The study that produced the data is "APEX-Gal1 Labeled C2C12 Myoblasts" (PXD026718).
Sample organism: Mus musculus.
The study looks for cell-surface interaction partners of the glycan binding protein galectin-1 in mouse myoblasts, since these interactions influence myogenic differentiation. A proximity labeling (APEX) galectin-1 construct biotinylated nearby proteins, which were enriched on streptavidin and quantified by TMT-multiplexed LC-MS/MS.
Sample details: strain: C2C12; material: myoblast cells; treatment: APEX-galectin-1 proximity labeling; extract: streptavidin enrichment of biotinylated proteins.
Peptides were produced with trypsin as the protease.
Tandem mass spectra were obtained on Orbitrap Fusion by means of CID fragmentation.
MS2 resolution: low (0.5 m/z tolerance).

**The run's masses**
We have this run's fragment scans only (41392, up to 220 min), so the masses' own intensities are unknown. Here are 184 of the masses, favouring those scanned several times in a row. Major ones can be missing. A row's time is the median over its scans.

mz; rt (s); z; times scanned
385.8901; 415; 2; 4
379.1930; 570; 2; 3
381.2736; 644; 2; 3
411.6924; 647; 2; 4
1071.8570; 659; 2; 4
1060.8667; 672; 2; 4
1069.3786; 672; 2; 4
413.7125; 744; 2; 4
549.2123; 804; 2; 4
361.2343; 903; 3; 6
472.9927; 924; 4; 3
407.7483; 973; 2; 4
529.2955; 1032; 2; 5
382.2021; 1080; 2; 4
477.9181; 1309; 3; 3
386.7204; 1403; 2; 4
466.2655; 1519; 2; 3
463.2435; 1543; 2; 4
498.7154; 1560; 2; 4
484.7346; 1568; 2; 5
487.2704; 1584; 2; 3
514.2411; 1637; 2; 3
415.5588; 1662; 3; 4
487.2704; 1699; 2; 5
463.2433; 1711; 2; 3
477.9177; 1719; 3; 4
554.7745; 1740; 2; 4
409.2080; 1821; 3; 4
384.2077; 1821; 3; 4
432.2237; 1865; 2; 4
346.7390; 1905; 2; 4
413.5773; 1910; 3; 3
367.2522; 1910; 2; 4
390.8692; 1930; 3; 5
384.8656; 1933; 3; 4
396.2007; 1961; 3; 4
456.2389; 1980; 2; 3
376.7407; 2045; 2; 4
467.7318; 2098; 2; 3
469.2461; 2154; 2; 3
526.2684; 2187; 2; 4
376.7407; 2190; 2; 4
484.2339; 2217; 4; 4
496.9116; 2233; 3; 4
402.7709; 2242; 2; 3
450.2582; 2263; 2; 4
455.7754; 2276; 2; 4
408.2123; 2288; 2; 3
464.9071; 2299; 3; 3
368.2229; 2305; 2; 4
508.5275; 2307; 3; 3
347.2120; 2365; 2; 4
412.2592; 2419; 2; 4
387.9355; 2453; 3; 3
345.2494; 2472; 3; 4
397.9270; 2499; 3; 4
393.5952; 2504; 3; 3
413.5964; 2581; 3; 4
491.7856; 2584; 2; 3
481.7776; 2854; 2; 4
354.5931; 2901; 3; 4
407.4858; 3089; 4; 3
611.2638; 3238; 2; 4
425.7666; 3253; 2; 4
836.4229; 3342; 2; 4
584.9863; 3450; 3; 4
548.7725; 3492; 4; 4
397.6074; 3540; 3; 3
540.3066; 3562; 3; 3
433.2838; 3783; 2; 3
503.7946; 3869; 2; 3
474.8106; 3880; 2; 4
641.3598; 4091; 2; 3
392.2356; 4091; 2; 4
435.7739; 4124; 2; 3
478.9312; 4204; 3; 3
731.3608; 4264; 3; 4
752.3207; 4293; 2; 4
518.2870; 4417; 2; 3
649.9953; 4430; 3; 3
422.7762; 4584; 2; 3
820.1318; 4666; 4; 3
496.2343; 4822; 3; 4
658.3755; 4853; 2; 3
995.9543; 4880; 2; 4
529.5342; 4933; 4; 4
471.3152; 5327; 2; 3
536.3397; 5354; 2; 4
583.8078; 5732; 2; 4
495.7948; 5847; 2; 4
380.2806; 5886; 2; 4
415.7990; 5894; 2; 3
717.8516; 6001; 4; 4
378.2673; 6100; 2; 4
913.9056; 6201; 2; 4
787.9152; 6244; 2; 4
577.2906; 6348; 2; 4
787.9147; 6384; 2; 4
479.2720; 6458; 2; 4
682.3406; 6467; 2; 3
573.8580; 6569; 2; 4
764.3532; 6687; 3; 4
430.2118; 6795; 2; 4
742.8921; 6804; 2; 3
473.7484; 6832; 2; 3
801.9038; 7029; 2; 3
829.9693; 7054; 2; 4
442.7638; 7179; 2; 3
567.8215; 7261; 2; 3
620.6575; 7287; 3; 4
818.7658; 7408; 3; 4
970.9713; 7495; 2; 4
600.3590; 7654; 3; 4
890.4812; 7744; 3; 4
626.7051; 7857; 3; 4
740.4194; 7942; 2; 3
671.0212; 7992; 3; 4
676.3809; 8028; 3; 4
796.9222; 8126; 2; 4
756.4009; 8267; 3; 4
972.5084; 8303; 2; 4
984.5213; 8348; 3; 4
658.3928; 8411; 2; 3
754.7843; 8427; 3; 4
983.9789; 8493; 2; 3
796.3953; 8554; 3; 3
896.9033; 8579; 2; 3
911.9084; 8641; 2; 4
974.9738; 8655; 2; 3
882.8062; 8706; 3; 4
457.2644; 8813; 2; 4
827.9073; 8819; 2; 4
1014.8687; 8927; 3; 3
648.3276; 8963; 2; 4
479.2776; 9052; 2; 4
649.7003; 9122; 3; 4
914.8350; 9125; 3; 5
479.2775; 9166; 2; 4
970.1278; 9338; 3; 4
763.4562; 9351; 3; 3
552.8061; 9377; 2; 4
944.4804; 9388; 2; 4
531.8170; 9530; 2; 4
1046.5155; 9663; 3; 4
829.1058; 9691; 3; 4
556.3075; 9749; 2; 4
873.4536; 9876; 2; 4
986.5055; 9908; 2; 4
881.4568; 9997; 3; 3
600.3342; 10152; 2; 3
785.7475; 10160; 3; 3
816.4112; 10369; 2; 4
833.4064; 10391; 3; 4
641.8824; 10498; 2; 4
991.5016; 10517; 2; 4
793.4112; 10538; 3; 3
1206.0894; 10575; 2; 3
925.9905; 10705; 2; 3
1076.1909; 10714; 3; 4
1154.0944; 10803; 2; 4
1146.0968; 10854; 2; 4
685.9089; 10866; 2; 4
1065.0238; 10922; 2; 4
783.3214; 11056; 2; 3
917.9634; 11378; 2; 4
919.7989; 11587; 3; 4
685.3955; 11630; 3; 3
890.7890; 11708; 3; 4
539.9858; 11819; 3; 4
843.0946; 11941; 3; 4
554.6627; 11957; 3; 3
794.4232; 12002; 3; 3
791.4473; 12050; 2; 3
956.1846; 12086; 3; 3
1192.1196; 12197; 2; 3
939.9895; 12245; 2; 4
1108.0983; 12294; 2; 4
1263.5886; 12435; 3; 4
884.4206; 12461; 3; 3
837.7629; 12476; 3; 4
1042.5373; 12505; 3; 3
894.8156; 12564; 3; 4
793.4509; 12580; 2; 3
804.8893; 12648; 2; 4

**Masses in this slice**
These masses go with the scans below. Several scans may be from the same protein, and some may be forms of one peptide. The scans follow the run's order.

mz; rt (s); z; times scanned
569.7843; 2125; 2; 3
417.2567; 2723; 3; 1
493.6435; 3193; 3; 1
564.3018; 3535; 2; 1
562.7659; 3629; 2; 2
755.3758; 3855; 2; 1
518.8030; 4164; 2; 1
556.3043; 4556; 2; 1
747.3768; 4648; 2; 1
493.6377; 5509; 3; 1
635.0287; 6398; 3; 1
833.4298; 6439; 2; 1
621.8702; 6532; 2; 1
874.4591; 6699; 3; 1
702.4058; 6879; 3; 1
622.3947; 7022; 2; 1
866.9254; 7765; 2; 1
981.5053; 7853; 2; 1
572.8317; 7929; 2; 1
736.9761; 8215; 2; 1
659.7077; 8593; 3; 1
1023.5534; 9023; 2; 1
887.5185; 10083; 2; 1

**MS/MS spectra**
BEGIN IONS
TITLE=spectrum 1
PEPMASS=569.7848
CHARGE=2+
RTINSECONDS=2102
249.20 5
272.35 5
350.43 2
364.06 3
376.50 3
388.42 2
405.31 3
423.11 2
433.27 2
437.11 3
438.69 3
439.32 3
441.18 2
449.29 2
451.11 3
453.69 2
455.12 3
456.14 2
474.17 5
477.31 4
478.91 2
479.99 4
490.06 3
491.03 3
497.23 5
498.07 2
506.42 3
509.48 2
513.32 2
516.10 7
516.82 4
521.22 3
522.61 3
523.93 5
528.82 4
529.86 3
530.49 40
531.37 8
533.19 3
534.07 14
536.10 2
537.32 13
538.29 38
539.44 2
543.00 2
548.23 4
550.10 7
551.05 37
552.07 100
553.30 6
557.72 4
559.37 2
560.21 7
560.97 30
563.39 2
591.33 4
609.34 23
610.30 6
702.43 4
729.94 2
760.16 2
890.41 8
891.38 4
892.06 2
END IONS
Peak assignments:
376.50: y(1) +K(+229.16)
433.27: y(2) +G
530.49: y(3) +P
702.43: y(5) +GD
249.20: b(2) +TM(+15.99)
609.34: b(6)
591.33: b(6)-H2O
560.97: p-H2O(2+)
531.37: y(3) iso1
610.30: b(6) iso1
Likeliest peptide: TM(+15.99)TSGDPGK(+229.16)
Assignment confidence: 0.98

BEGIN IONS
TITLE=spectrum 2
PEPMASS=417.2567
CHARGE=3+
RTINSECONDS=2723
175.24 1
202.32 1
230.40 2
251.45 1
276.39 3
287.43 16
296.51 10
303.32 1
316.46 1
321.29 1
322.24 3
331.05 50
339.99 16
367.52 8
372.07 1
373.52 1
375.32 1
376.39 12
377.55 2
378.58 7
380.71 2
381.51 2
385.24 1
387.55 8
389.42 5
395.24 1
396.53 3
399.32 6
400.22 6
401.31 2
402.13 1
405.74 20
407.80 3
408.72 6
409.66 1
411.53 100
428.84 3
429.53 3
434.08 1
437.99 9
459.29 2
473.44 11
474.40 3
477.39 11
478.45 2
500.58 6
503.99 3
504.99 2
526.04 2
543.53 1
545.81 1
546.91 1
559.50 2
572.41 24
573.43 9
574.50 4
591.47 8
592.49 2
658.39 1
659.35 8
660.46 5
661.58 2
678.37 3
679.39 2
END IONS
Peak assignments:
376.39: y(1) +K(+229.16)
477.39: y(2) +T
591.47: y(3) +N
296.51: y(3)(2+)
678.37: y(4) +S
339.99: y(4)(2+)
389.42: y(5)(2+) +V
473.44: b(2) +DK(+229.16)
572.41: b(3) +V
659.35: b(4) +S
387.55: b(5)(2+) +N
437.99: b(6)(2+) +T
411.53: p-H2O(3+)
377.55: y(1) iso1
474.40: b(2) iso1
478.45: y(2) iso1
592.49: y(3) iso1
679.39: y(4) iso1
Likeliest peptide: DK(+229.16)VSNTK(+229.16)
Assignment confidence: 0.80

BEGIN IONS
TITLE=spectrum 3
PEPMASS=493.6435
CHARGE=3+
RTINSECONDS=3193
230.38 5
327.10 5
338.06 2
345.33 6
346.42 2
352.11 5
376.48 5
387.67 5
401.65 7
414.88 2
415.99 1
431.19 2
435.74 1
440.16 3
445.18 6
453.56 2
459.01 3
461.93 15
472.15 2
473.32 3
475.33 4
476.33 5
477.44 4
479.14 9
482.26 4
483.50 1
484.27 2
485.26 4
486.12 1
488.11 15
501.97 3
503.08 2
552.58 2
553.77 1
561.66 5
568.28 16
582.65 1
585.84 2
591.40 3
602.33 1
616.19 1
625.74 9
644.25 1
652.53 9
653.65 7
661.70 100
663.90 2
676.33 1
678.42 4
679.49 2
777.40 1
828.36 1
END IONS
Peak assignments:
376.48: y(1) +K(+229.16)
591.40: y(3) +NT
678.42: y(4) +S
568.28: y(6)(2+) +K(+229.16)V
345.33: b(1) +(+229.16)-D
501.97: b(5)(2+)
552.58: b(6)(2+) +T
488.11: p-H2O(3+)
679.49: y(4) iso1
Likeliest peptide: (+229.16)-DK(+229.16)VSNTK(+229.16)
Assignment confidence: 0.98

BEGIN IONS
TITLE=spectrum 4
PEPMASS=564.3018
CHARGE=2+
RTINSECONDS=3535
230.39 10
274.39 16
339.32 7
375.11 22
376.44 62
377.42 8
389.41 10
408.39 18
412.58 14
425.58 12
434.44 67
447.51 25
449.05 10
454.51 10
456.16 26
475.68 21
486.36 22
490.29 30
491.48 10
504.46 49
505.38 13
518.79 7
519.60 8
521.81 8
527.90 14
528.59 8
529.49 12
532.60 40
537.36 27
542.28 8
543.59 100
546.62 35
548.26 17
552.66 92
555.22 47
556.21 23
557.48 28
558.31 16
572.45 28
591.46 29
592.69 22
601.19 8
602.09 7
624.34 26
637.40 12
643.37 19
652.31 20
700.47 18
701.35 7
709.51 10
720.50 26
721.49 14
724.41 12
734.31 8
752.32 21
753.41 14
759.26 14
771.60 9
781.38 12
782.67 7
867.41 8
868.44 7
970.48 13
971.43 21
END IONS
Peak assignments:
376.44: y(1) +K(+229.16)
447.51: y(2) +A
504.46: y(3) +G
591.46: y(4) +S
720.50: y(5) +E
867.41: y(6) +M(+15.99)
434.44: y(6)(2+)
408.39: b(3) +FIM(+15.99)
537.36: b(4) +E
624.34: b(5) +S
752.32: b(7) +GA
734.31: b(7)-H2O
555.22: p-H2O(2+)
377.42: y(1) iso1
505.38: y(3) iso1
721.49: y(5) iso1
Likeliest peptide: FIM(+15.99)ESGAK(+229.16)
Assignment confidence: 0.99

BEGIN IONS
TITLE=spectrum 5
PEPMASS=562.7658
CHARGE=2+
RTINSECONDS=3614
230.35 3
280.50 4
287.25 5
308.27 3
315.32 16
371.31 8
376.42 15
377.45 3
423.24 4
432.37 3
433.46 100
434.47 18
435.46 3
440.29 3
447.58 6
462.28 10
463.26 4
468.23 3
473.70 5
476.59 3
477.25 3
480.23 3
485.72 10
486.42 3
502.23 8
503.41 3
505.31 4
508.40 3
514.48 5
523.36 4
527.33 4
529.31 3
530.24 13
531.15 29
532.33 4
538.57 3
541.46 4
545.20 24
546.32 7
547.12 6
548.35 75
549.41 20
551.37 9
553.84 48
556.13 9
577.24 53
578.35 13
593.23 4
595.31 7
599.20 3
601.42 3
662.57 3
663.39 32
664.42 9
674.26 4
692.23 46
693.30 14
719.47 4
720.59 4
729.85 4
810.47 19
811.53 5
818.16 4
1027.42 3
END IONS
Peak assignments: -
Likeliest peptide: unidentified

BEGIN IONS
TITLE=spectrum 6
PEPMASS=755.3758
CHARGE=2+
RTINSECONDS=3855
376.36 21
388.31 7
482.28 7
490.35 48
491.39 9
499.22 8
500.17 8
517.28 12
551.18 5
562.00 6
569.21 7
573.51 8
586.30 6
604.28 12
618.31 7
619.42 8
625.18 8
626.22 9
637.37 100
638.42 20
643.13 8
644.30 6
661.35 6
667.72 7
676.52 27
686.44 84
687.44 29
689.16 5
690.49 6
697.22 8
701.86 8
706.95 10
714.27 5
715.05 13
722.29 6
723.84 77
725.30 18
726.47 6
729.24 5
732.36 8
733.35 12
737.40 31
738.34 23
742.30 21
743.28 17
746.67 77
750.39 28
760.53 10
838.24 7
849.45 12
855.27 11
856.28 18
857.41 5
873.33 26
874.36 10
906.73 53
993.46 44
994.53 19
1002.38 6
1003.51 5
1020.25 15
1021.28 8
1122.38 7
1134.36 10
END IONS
Peak assignments:
376.36: y(1) +K(+229.16)
490.35: y(2) +N
637.37: y(3) +M(+15.99)
750.39: y(4) +I
849.45: y(5) +V
906.73: y(6) +G
993.46: y(7) +S
562.00: y(8)(2+) +E
676.52: y(10)(2+) +ND
388.31: b(4)
517.28: b(5) +E
604.28: b(6) +S
661.35: b(7) +G
760.53: b(8) +V
873.33: b(9) +I
1020.25: b(10) +M(+15.99)
1134.36: b(11) +N
733.35: y(4)-NH3
499.22: b(5)-H2O
500.17: b(5)-NH3
586.30: b(6)-H2O
643.13: b(7)-H2O
742.30: b(8)-H2O
855.27: b(9)-H2O
856.28: b(9)-NH3
1002.38: b(10)-H2O
746.67: p-H2O(2+)
491.39: y(2) iso1
638.42: y(3) iso1
857.41: b(9)-NH3 iso1
874.36: b(9) iso1
994.53: y(7) iso1
1021.28: b(10) iso1
Likeliest peptide: SANDESGVIM(+15.99)NK(+229.16)
Assignment confidence: 0.99

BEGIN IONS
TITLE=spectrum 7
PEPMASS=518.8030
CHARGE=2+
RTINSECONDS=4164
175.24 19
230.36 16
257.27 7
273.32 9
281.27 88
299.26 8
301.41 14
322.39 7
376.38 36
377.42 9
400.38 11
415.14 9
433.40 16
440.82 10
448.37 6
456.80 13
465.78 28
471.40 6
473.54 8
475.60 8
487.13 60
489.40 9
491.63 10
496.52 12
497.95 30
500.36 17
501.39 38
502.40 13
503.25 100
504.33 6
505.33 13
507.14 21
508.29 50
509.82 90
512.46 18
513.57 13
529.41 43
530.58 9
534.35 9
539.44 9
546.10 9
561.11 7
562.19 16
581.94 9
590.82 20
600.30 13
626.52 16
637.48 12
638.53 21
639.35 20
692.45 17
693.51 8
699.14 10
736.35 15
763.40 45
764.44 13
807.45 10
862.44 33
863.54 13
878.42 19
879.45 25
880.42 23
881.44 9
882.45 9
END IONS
Peak assignments:
175.24: y(1) +R
508.29: y(4) +YAV
637.48: y(5) +E
736.35: y(6) +V
301.41: b(1) +(+229.16)-A
400.38: b(2) +V
529.41: b(3) +E
692.45: b(4) +Y
763.40: b(5) +A
862.44: b(6) +V
257.27: y(2)-NH3
273.32: a(1)
501.39: a(3)
509.82: p-H2O(2+)
530.58: b(3) iso1
693.51: b(4) iso1
764.44: b(5) iso1
863.54: b(6) iso1
Likeliest peptide: (+229.16)-AVEYAVR
Assignment confidence: 0.99

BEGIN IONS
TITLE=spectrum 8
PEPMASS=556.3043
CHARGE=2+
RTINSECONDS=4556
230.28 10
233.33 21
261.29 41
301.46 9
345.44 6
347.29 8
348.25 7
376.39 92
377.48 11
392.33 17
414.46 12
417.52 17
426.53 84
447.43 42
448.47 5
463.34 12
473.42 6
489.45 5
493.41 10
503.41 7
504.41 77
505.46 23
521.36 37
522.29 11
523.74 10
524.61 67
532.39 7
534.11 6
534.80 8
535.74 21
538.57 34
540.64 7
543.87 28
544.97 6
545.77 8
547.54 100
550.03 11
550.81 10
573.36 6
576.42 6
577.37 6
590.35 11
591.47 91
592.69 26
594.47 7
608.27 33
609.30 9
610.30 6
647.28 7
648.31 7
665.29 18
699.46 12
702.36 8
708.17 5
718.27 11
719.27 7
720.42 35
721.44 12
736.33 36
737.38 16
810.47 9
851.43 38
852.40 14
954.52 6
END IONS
Against scan 4, this peptide measures about 15.99 Da lighter. The peaks in common include that scan's y(1), y(2), y(3), y(4) and y(5). Moved by the same mass: that scan's b(3) to 392.33, b(4) to 521.36, b(5) to 608.27, b(7) to 736.33, y(6) to 851.43.
Peak assignments:
376.39: y(1) +K(+229.16)
447.43: y(2) +A
504.41: y(3) +G
591.47: y(4) +S
720.42: y(5) +E
851.43: y(6) +M
426.53: y(6)(2+)
261.29: b(2) +FI
392.33: b(3) +M
521.36: b(4) +E
608.27: b(5) +S
665.29: b(6) +G
736.33: b(7) +A
573.36: y(4)-H2O
503.41: b(4)-H2O
590.35: b(5)-H2O
647.28: b(6)-H2O
233.33: a(2)
547.54: p-H2O(2+)
377.48: y(1) iso1
448.47: y(2) iso1
505.46: y(3) iso1
522.29: b(4) iso1
609.30: b(5) iso1
721.44: y(5) iso1
737.38: b(7) iso1
852.40: y(6) iso1
Likeliest peptide: FIMESGAK(+229.16)
Assignment confidence: 0.99

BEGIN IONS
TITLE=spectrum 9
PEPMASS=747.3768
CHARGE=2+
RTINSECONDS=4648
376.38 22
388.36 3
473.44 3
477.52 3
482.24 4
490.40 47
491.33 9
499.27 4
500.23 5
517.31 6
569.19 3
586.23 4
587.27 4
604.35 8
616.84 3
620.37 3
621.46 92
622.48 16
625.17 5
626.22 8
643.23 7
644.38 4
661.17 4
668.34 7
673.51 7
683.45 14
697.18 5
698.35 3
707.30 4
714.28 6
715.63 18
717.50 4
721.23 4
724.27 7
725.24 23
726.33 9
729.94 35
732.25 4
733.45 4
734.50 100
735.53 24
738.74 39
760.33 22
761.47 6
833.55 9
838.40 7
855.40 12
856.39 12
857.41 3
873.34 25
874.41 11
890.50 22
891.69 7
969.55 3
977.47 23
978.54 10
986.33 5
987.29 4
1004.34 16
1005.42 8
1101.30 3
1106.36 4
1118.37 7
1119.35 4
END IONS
Relative to scan 6, the neutral mass is about 16.00 Da lighter. Shared peaks include that scan's b(4), b(5), b(7), b(8), b(9), y(1) and y(2). Moved by the same mass: scan 6's b(10) to 1004.34, b(11) to 1118.37, y(3) to 621.46, y(4) to 734.50, y(5) to 833.55.
Peak assignments:
376.38: y(1) +K(+229.16)
490.40: y(2) +N
621.46: y(3) +M
734.50: y(4) +I
833.55: y(5) +V
890.50: y(6) +G
977.47: y(7) +S
388.36: b(4)
517.31: b(5) +E
661.17: b(7) +SG
760.33: b(8) +V
873.34: b(9) +I
1004.34: b(10) +M
1118.37: b(11) +N
717.50: y(4)-NH3
499.27: b(5)-H2O
500.23: b(5)-NH3
586.23: b(6)-H2O
643.23: b(7)-H2O
855.40: b(9)-H2O
856.39: b(9)-NH3
986.33: b(10)-H2O
604.35: b(6) or y(3)-NH3
738.74: p-H2O(2+)
491.33: y(2) iso1
622.48: y(3) iso1
735.53: y(4) iso1
761.47: b(8) iso1
857.41: b(9)-NH3 iso1
874.41: b(9) iso1
891.69: y(6) iso1
978.54: y(7) iso1
987.29: b(10)-H2O iso1
1005.42: b(10) iso1
1119.35: b(11) iso1
Likeliest peptide: SANDESGVIMNK(+229.16)
Assignment confidence: 0.99

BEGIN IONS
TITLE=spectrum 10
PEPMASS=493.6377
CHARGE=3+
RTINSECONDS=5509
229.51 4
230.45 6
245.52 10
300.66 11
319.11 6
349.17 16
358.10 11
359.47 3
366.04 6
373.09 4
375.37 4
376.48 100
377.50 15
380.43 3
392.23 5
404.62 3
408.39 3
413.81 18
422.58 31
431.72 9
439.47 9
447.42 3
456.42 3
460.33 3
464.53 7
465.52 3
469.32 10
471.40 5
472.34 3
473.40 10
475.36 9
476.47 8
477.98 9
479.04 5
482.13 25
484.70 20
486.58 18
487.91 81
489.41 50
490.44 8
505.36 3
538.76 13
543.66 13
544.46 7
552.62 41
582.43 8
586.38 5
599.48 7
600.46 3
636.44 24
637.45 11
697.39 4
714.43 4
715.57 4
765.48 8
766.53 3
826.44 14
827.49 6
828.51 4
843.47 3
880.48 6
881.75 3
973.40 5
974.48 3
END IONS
Peak assignments:
376.48: y(1) +K(+229.16)
489.41: y(2) +L
245.52: y(2)(2+)
636.44: y(3) +F
765.48: y(4) +E
880.48: y(5) +D
486.58: b(2) +QK(+229.16)
599.48: b(3) +I
300.66: b(3)(2+)
714.43: b(4) +D
358.10: b(4)(2+)
843.47: b(5) +E
422.58: b(5)(2+)
552.62: b(7)(2+) +FL
469.32: b(2)-NH3
582.43: b(3)-NH3
543.66: b(7)-H2O(2+)
487.91: p-H2O(3+)
377.50: y(1) iso1
490.44: y(2) iso1
600.46: b(3) iso1
637.45: y(3) iso1
766.53: y(4) iso1
Likeliest peptide: QK(+229.16)IDEFLK(+229.16)
Assignment confidence: 0.99

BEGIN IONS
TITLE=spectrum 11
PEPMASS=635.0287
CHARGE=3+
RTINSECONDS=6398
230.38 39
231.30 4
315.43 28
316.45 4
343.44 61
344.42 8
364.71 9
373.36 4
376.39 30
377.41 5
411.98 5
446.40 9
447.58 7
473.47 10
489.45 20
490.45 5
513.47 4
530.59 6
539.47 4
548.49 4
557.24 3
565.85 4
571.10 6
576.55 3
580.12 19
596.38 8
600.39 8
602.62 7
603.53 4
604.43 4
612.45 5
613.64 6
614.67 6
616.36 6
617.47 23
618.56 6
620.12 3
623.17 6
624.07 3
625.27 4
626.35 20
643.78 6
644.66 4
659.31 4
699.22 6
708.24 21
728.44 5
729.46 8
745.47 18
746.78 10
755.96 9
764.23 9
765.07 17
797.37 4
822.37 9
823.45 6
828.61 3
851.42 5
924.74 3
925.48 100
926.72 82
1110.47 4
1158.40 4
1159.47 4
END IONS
Peak assignments:
376.39: y(1) +K(+229.16)
489.45: y(2) +L
617.47: y(3) +Q
745.47: y(4) +Q
623.17: y(9)(2+)
659.31: b(3) +WK(+229.16)D
580.12: b(8)(2+)
708.24: b(10)(2+) +QQ
764.23: b(11)(2+) +L
600.39: y(3)-NH3
377.41: y(1) iso1
490.45: y(2) iso1
618.56: y(3) iso1
Likeliest peptide: WK(+229.16)DDGDLVQQLK(+229.16)
Assignment confidence: 0.99

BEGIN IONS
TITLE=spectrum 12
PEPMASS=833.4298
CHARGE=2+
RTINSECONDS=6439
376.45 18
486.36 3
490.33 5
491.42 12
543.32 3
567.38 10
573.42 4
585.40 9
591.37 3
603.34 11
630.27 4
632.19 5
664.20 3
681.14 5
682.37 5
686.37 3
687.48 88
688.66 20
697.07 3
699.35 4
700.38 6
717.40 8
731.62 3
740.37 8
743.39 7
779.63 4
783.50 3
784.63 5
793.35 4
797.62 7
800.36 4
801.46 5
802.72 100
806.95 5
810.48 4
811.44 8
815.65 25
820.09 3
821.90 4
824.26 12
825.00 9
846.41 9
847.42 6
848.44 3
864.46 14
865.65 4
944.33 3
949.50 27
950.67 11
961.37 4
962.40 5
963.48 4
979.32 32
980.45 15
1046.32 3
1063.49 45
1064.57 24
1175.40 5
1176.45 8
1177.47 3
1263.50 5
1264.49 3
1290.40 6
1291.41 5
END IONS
Peak assignments:
376.45: y(1) +K(+229.16)
491.42: y(2) +D
687.48: y(4) +PV
802.72: y(5) +D
949.50: y(6) +F
1063.49: y(7) +N
1176.45: y(8) +I
697.07: y(10)(2+) +ES
490.33: b(5)
603.34: b(6) +I
717.40: b(7) +N
864.46: b(8) +F
979.32: b(9) +D
573.42: y(3)-NH3
585.40: b(6)-H2O
699.35: b(7)-H2O
700.38: b(7)-NH3
846.41: b(8)-H2O
961.37: b(9)-H2O
962.40: b(9)-NH3
824.26: p-H2O(2+)
688.66: y(4) iso1
865.65: b(8) iso1
950.67: y(6) iso1
963.48: b(9)-NH3 iso1
980.45: b(9) iso1
1064.57: y(7) iso1
1177.47: y(8) iso1
Likeliest peptide: VSSESINFDPVDK(+229.16)
Assignment confidence: 0.99

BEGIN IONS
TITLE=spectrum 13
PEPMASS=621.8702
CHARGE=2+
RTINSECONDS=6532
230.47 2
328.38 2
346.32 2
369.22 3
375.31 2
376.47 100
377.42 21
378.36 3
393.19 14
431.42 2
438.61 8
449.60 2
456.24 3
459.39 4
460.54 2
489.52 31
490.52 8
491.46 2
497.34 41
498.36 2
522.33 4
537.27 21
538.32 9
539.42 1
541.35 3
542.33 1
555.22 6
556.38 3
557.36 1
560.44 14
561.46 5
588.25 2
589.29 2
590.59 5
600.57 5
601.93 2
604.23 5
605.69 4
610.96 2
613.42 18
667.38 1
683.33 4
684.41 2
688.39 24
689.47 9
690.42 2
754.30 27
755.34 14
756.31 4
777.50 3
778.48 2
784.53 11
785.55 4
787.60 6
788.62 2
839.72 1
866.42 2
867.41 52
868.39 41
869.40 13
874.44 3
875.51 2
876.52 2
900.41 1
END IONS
Peak assignments:
376.47: y(1) +K(+229.16)
590.59: y(3) +VD
784.53: y(5) +PP
393.19: y(5)(2+)
346.32: b(3) +MTI
459.39: b(4) +L
867.41: b(8)
328.38: b(3)-H2O
377.42: y(1) iso1
785.55: y(5) iso1
Likeliest peptide: MTILPPVDK(+229.16)
Assignment confidence: 0.95

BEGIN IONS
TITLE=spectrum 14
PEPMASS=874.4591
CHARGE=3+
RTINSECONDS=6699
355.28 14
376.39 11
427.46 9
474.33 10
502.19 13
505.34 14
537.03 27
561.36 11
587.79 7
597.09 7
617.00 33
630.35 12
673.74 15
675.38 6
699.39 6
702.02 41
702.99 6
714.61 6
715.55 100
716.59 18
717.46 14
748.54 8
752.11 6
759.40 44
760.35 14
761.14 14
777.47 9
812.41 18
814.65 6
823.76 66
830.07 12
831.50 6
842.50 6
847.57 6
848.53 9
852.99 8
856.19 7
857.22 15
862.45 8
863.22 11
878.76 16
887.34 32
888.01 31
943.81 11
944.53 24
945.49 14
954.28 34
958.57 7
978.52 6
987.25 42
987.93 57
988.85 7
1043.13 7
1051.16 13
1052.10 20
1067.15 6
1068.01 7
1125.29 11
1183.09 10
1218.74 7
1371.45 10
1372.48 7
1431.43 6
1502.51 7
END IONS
Peak assignments:
376.39: y(1) +K(+229.16)
505.34: y(2) +E
715.55: y(4) +PL
537.03: y(5)(2+) +K(+229.16)
617.00: y(6)(2+) +C(+57.02)
673.74: y(7)(2+) +L
702.02: y(8)(2+) +G
759.40: y(9)(2+) +D
823.76: y(10)(2+) +Q
887.34: y(11)(2+) +Q
944.53: y(12)(2+) +L
987.93: y(13)(2+) +S
1125.29: y(15)(2+) +FQ
1183.09: y(16)(2+) +D
848.53: b(7)
954.28: b(14)(2+)
814.65: y(10)-H2O(2+)
978.52: y(13)-H2O(2+)
502.19: b(4)-H2O
958.57: b(8)-H2O
716.59: y(4) iso1
Likeliest peptide: EQDFQSLQQDGLC(+57.02)K(+229.16)PLEK(+229.16)
Assignment confidence: 0.99

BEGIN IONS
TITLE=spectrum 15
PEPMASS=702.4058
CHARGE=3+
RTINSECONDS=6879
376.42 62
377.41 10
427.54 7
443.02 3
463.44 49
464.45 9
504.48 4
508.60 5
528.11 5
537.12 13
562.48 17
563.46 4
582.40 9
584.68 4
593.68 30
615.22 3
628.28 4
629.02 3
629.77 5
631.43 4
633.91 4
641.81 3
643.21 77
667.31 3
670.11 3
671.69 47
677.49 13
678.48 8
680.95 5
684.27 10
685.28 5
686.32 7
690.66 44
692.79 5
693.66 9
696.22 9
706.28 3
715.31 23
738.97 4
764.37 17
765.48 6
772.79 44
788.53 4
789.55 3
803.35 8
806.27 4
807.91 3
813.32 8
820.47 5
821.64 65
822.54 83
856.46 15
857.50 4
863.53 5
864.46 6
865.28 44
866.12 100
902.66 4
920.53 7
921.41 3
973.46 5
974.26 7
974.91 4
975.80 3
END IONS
Peak assignments:
376.42: y(1) +K(+229.16)
463.44: y(2) +S
562.48: y(3) +V
677.49: y(4) +D
821.64: y(6) +GS
920.53: y(7) +V
593.68: b(10)(2+)
643.21: b(11)(2+) +V
671.69: b(12)(2+) +G
715.31: b(13)(2+) +S
772.79: b(14)(2+) +D
813.32: b(15)-H2O(2+)
856.46: b(16)-H2O(2+)
537.12: b(9)(2+) or y(9)-H2O(2+)
377.41: y(1) iso1
464.45: y(2) iso1
563.46: y(3) iso1
678.48: y(4) iso1
921.41: y(7) iso1
Likeliest peptide: K(+229.16)ADIGVAMGIVGSDVSK(+229.16)
Assignment confidence: 0.85
Runners-up: (+229.16)-KADIGVAMGIVGSDVSK(+229.16) - 0.15

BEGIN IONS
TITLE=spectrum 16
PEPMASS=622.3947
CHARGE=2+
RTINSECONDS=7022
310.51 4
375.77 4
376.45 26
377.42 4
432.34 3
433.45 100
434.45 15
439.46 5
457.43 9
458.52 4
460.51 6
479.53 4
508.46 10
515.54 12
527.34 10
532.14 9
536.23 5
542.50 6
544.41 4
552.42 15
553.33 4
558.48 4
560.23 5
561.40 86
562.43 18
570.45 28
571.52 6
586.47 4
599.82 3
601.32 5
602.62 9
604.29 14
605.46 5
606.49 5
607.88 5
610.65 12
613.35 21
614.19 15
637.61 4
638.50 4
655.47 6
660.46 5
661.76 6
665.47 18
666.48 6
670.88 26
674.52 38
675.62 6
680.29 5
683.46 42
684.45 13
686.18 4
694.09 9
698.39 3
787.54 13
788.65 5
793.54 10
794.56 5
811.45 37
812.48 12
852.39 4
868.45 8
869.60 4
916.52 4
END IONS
Peak assignments:
376.45: y(1) +K(+229.16)
433.45: y(2) +G
561.40: y(3) +Q
674.52: y(4) +I
787.54: y(5) +L
916.52: y(6) +E
515.54: y(7)(2+) +L
457.43: b(4)
570.45: b(5) +L
683.46: b(6) +I
811.45: b(7) +Q
868.45: b(8) +G
544.41: y(3)-NH3
439.46: b(4)-H2O
552.42: b(5)-H2O
665.47: b(6)-H2O
793.54: b(7)-H2O
613.35: p-H2O(2+)
377.42: y(1) iso1
434.45: y(2) iso1
553.33: b(5)-H2O iso1
562.43: y(3) iso1
571.52: b(5) iso1
666.48: b(6)-H2O iso1
675.62: y(4) iso1
684.45: b(6) iso1
788.65: y(5) iso1
812.48: b(7) iso1
869.60: b(8) iso1
Likeliest peptide: LTLELIQGK(+229.16)
Assignment confidence: 0.99

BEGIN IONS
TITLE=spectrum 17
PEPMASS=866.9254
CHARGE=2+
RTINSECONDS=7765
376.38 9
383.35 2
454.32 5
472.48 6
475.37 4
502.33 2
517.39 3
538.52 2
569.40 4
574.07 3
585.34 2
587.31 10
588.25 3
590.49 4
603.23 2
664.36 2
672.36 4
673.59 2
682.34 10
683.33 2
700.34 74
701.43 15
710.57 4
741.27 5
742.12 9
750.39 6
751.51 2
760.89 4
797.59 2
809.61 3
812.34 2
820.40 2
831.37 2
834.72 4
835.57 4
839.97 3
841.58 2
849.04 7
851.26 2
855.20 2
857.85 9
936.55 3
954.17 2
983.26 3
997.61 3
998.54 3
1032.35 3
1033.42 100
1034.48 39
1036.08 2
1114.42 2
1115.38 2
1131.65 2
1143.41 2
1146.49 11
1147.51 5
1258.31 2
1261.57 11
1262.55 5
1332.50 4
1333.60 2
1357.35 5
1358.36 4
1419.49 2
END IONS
Peak assignments:
376.38: y(1) +K(+229.16)
475.37: y(2) +V
590.49: y(3) +D
750.39: y(4) +C(+57.02)
936.55: y(5) +W
1033.42: y(6) +P
517.39: y(6)(2+)
1146.49: y(7) +L
574.07: y(7)(2+)
1261.57: y(8) +D
710.57: y(10)(2+) +SA
760.89: y(11)(2+) +T
809.61: y(12)(2+) +P
587.31: b(6)
700.34: b(7) +L
1143.41: b(10) +PWC(+57.02)
454.32: b(5)-H2O
682.34: b(7)-H2O
672.36: a(7)
857.85: p-H2O(2+)
588.25: b(6) iso1
683.33: b(7)-H2O iso1
701.43: b(7) iso1
751.51: y(4) iso1
1034.48: y(6) iso1
1147.51: y(7) iso1
1262.55: y(8) iso1
Likeliest peptide: DPTSADLPWC(+57.02)DVK(+229.16)
Assignment confidence: 0.99

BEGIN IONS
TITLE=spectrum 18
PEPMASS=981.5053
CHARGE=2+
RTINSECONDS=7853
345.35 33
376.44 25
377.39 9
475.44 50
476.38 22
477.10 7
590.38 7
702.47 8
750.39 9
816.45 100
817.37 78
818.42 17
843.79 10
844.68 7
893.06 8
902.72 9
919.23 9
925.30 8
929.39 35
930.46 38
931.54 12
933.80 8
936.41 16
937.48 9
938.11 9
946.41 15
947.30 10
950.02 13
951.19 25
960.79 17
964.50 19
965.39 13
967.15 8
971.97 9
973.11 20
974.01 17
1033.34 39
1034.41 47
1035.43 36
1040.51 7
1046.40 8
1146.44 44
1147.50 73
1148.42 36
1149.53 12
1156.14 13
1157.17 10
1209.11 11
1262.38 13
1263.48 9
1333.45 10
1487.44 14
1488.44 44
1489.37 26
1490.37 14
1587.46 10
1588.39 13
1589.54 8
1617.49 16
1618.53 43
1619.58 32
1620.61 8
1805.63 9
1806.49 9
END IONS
Against scan 17, the neutral mass is about 229.16 Da heavier. Recurring here: that scan's y(1), y(2), y(3), y(4), y(5), y(6) and y(7). Shifted by that mass: that scan's b(6) to 816.45, b(7) to 929.39.
Peak assignments:
376.44: y(1) +K(+229.16)
475.44: y(2) +V
590.38: y(3) +D
750.39: y(4) +C(+57.02)
936.41: y(5) +W
1033.34: y(6) +P
1146.44: y(7) +L
345.35: b(1) +(+229.16)-D
816.45: b(6)
929.39: b(7) +L
1487.44: b(11)
377.39: y(1) iso1
937.48: y(5) iso1
Likeliest peptide: (+229.16)-DPTSADLPWC(+57.02)DVK(+229.16)
Assignment confidence: 0.99

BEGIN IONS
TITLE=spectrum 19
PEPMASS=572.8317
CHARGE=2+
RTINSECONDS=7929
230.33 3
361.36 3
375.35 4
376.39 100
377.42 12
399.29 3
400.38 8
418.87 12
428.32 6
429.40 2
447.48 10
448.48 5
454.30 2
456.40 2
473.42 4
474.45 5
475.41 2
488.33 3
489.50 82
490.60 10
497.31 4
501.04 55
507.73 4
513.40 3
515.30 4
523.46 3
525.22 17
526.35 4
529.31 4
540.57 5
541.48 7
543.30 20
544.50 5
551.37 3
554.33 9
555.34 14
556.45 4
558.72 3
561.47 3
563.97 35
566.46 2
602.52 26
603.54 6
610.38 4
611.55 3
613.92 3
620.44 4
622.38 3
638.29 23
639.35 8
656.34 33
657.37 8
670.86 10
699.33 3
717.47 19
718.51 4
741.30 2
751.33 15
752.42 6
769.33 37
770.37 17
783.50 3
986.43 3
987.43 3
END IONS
Peak assignments:
376.39: y(1) +K(+229.16)
489.50: y(2) +L
602.52: y(3) +L
717.47: y(4) +D
501.04: y(6)(2+) +PW
428.32: b(4)
543.30: b(5) +D
656.34: b(6) +L
769.33: b(7) +L
525.22: b(5)-H2O
638.29: b(6)-H2O
515.30: a(5)
563.97: p-H2O(2+)
377.42: y(1) iso1
429.40: b(4) iso1
490.60: y(2) iso1
526.35: b(5)-H2O iso1
603.54: y(3) iso1
639.35: b(6)-H2O iso1
657.37: b(6) iso1
718.51: y(4) iso1
770.37: b(7) iso1
Likeliest peptide: SGPWDLLK(+229.16)
Assignment confidence: 0.99

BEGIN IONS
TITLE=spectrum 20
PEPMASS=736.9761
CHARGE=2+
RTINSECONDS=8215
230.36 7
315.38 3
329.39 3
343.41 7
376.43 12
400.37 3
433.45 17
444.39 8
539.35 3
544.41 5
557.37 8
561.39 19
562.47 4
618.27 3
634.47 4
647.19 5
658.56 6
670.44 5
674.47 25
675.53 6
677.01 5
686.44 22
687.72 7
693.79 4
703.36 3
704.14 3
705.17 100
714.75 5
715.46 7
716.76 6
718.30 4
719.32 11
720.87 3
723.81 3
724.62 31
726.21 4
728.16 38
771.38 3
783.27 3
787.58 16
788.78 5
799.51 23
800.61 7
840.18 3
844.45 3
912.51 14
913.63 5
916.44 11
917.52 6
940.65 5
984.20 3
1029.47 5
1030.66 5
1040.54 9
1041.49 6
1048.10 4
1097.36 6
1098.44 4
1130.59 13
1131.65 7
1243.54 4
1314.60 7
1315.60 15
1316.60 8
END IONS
Relative to scan 16, the neutral mass is about 229.16 Da heavier. The peaks in common include scan 16's y(1), y(2), y(3), y(4), y(5) and y(6). Moved by the same mass: scan 16's b(4) to 686.44, b(5) to 799.51, b(6) to 912.51, b(7) to 1040.54.
Peak assignments:
376.43: y(1) +K(+229.16)
433.45: y(2) +G
561.39: y(3) +Q
674.47: y(4) +I
787.58: y(5) +L
916.44: y(6) +E
1130.59: y(8) +TL
343.41: b(1) +(+229.16)-L
444.39: b(2) +T
557.37: b(3) +L
686.44: b(4) +E
799.51: b(5) +L
912.51: b(6) +I
1040.54: b(7) +Q
544.41: y(3)-NH3
539.35: b(3)-H2O
315.38: a(1)
728.16: p-H2O(2+)
562.47: y(3) iso1
675.53: y(4) iso1
788.78: y(5) iso1
800.61: b(5) iso1
913.63: b(6) iso1
917.52: y(6) iso1
1041.49: b(7) iso1
1131.65: y(8) iso1
Likeliest peptide: (+229.16)-LTLELIQGK(+229.16)
Assignment confidence: 0.99

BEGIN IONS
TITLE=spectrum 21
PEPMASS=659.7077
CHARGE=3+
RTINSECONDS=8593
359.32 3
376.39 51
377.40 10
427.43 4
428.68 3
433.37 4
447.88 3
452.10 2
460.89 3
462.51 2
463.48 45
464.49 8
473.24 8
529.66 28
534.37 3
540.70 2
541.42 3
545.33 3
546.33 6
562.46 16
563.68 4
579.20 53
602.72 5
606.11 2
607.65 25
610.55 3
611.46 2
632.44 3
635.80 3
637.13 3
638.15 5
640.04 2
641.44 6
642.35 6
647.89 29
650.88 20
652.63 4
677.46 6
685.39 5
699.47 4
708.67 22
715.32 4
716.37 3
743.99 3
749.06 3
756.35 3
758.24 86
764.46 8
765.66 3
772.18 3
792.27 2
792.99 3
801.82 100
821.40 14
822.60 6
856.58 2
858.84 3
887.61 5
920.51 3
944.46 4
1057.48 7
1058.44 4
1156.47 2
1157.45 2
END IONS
Against scan 15, this peptide measures about 128.09 Da lighter. Recurring here: that scan's y(1), y(2), y(3), y(4), y(6) and y(7). Shifted by that mass, divided by the ion's charge: that scan's b(10)(2+) to 529.66 (b(9)(2+) here), b(11)(2+) to 579.20 (b(10)(2+) here), b(12)(2+) to 607.65 (b(11)(2+) here), b(13)(2+) to 650.88 (b(12)(2+) here), b(14)(2+) to 708.67 (b(13)(2+) here).
Peak assignments:
376.39: y(1) +K(+229.16)
463.48: y(2) +S
562.46: y(3) +V
677.46: y(4) +D
764.46: y(5) +S
821.40: y(6) +G
920.51: y(7) +V
685.39: b(5)
887.61: b(7) +AM
944.46: b(8) +G
529.66: b(9)(2+) +I
579.20: b(10)(2+) +V
607.65: b(11)(2+) +G
650.88: b(12)(2+) +S
708.67: b(13)(2+) +D
758.24: b(14)(2+) +V
801.82: b(15)(2+) +S
377.40: y(1) iso1
464.49: y(2) iso1
765.66: y(5) iso1
822.60: y(6) iso1
Likeliest peptide: (+229.16)-ADIGVAMGIVGSDVSK(+229.16)
Assignment confidence: 0.99

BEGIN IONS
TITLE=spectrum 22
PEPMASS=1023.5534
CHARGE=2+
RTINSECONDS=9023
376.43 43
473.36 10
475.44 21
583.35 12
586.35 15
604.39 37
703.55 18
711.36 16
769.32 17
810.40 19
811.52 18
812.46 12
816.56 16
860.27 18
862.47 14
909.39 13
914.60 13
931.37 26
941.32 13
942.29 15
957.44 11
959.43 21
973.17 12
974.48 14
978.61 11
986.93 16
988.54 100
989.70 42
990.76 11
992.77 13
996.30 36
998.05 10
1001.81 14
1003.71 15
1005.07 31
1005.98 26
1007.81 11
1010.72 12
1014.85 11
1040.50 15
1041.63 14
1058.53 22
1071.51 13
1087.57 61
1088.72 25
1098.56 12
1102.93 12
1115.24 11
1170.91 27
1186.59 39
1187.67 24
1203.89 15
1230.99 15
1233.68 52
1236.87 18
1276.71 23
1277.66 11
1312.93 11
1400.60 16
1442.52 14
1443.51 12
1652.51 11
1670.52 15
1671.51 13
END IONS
Peak assignments:
376.43: y(1) +K(+229.16)
475.44: y(2) +V
604.39: y(3) +E
703.55: y(4) +V
816.56: y(5) +L
988.54: y(7) +GD
1087.57: y(8) +V
1186.59: y(9) +V
1400.60: y(11) +DV
860.27: b(8)
959.43: b(9) +V
1058.53: b(10) +V
1442.52: b(14)
586.35: y(3)-H2O
941.32: b(9)-H2O
1040.50: b(10)-H2O
1098.56: b(11)-NH3
914.60: y(15)(2+) or y(6)-NH3
931.37: y(6) or a(9)
1014.85: p-H2O(2+)
989.70: y(7) iso1
1088.72: y(8) iso1
1187.67: y(9) iso1
1443.51: b(14) iso1
Likeliest peptide: MSINAEDVVVGDLVEVK(+229.16)
Assignment confidence: 0.99

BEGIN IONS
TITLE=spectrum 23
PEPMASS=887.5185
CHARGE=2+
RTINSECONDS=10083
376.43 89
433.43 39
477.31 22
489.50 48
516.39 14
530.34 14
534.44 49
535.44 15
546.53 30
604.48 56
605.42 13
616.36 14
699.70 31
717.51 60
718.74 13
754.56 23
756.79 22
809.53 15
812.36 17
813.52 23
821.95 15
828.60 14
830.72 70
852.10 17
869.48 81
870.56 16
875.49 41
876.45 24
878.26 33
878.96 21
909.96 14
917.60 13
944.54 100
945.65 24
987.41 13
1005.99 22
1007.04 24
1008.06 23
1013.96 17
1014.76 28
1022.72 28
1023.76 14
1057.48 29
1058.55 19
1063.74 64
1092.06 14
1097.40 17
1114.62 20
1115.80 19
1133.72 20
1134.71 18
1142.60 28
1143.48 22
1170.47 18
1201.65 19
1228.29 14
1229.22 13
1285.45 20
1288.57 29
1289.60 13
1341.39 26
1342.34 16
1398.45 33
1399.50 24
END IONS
Peak assignments:
376.43: y(1) +K(+229.16)
489.50: y(2) +L
604.48: y(3) +D
717.51: y(4) +L
830.72: y(5) +L
1114.62: y(9)
1201.65: y(10) +S
1057.48: b(11)
869.48: b(9)-H2O
944.54: y(7) or b(10)
878.26: p-H2O(2+)
605.42: y(3) iso1
870.56: b(9)-H2O iso1
1058.55: b(11) iso1
Likeliest peptide: LSWVSSGLGGLLDLK(+229.16)
Assignment confidence: 0.99

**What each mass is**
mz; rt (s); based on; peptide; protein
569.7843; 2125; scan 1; TM(+15.99)TSGDPGK(+229.16); Raet1e
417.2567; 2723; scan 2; DK(+229.16)VSNTK(+229.16) (uncertain); Raet1e (or a close relative), if the peptide is right
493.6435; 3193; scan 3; (+229.16)-DK(+229.16)VSNTK(+229.16); Raet1e (or a close relative)
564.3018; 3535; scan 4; FIM(+15.99)ESGAK(+229.16); Rps3
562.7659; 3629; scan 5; not assigned; -
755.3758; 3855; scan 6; SANDESGVIM(+15.99)NK(+229.16); Raet1e (or a close relative)
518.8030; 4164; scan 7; (+229.16)-AVEYAVR; Gpt2
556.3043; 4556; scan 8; FIMESGAK(+229.16); Rps3
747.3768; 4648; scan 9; SANDESGVIMNK(+229.16); Raet1e (or a close relative)
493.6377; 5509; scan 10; QK(+229.16)IDEFLK(+229.16); Raet1e (or a close relative)
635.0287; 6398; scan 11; WK(+229.16)DDGDLVQQLK(+229.16); Raet1e
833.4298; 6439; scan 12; VSSESINFDPVDK(+229.16); Il6st
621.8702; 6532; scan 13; MTILPPVDK(+229.16); Gpt2
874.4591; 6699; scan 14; EQDFQSLQQDGLC(+57.02)K(+229.16)PLEK(+229.16); D17H6S56E-5
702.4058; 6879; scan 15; K(+229.16)ADIGVAMGIVGSDVSK(+229.16) (site uncertain); Atp1a1
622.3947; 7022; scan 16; LTLELIQGK(+229.16); D17H6S56E-5
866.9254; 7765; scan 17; DPTSADLPWC(+57.02)DVK(+229.16); Raet1e
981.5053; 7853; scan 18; (+229.16)-DPTSADLPWC(+57.02)DVK(+229.16); Raet1e
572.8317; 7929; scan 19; SGPWDLLK(+229.16); D17H6S56E-5
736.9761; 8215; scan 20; (+229.16)-LTLELIQGK(+229.16); D17H6S56E-5
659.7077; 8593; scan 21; (+229.16)-ADIGVAMGIVGSDVSK(+229.16); Atp1a1
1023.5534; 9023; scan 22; MSINAEDVVVGDLVEVK(+229.16); Atp1a1
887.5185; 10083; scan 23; LSWVSSGLGGLLDLK(+229.16); Il6st

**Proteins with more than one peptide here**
- Scans 1, 3, 6, 9, 10, 11, 17 and 18: 6 peptides of Retinoic acid early-inducible protein 1-epsilon (Raet1e, Q9CZQ6). These scans cover residues 43-55, 72-80, 102-108, 159-182 and 190-197 of its 251 residues. 3 of the peptides could also come from a close relative. Scan 2 may belong here too.
- Scans 7 and 13: 2 peptides of Alanine aminotransferase 2 (Gpt2, Q8BGT5). These scans cover residues 59-65 and 494-502 of its 522 residues.
- Scans 12 and 23: 2 peptides of Interleukin-6 receptor subunit beta (Il6st, Q00560). These scans cover residues 205-217 and 240-254 of its 917 residues.
- Scans 14, 16, 19 and 20: 3 peptides of DNA segment, Chr 17, human D6S56E 5 (D17H6S56E-5, A0ABJ3HKP8). These scans cover residues 309-316, 372-380 and 525-542 of its 621 residues.
- Scans 15, 21 and 22: 3 peptides of Sodium/potassium-transporting ATPase subunit alpha-1 (Atp1a1, Q8VDN2). These scans cover residues 178-194 and 727-743 of its 1023 residues.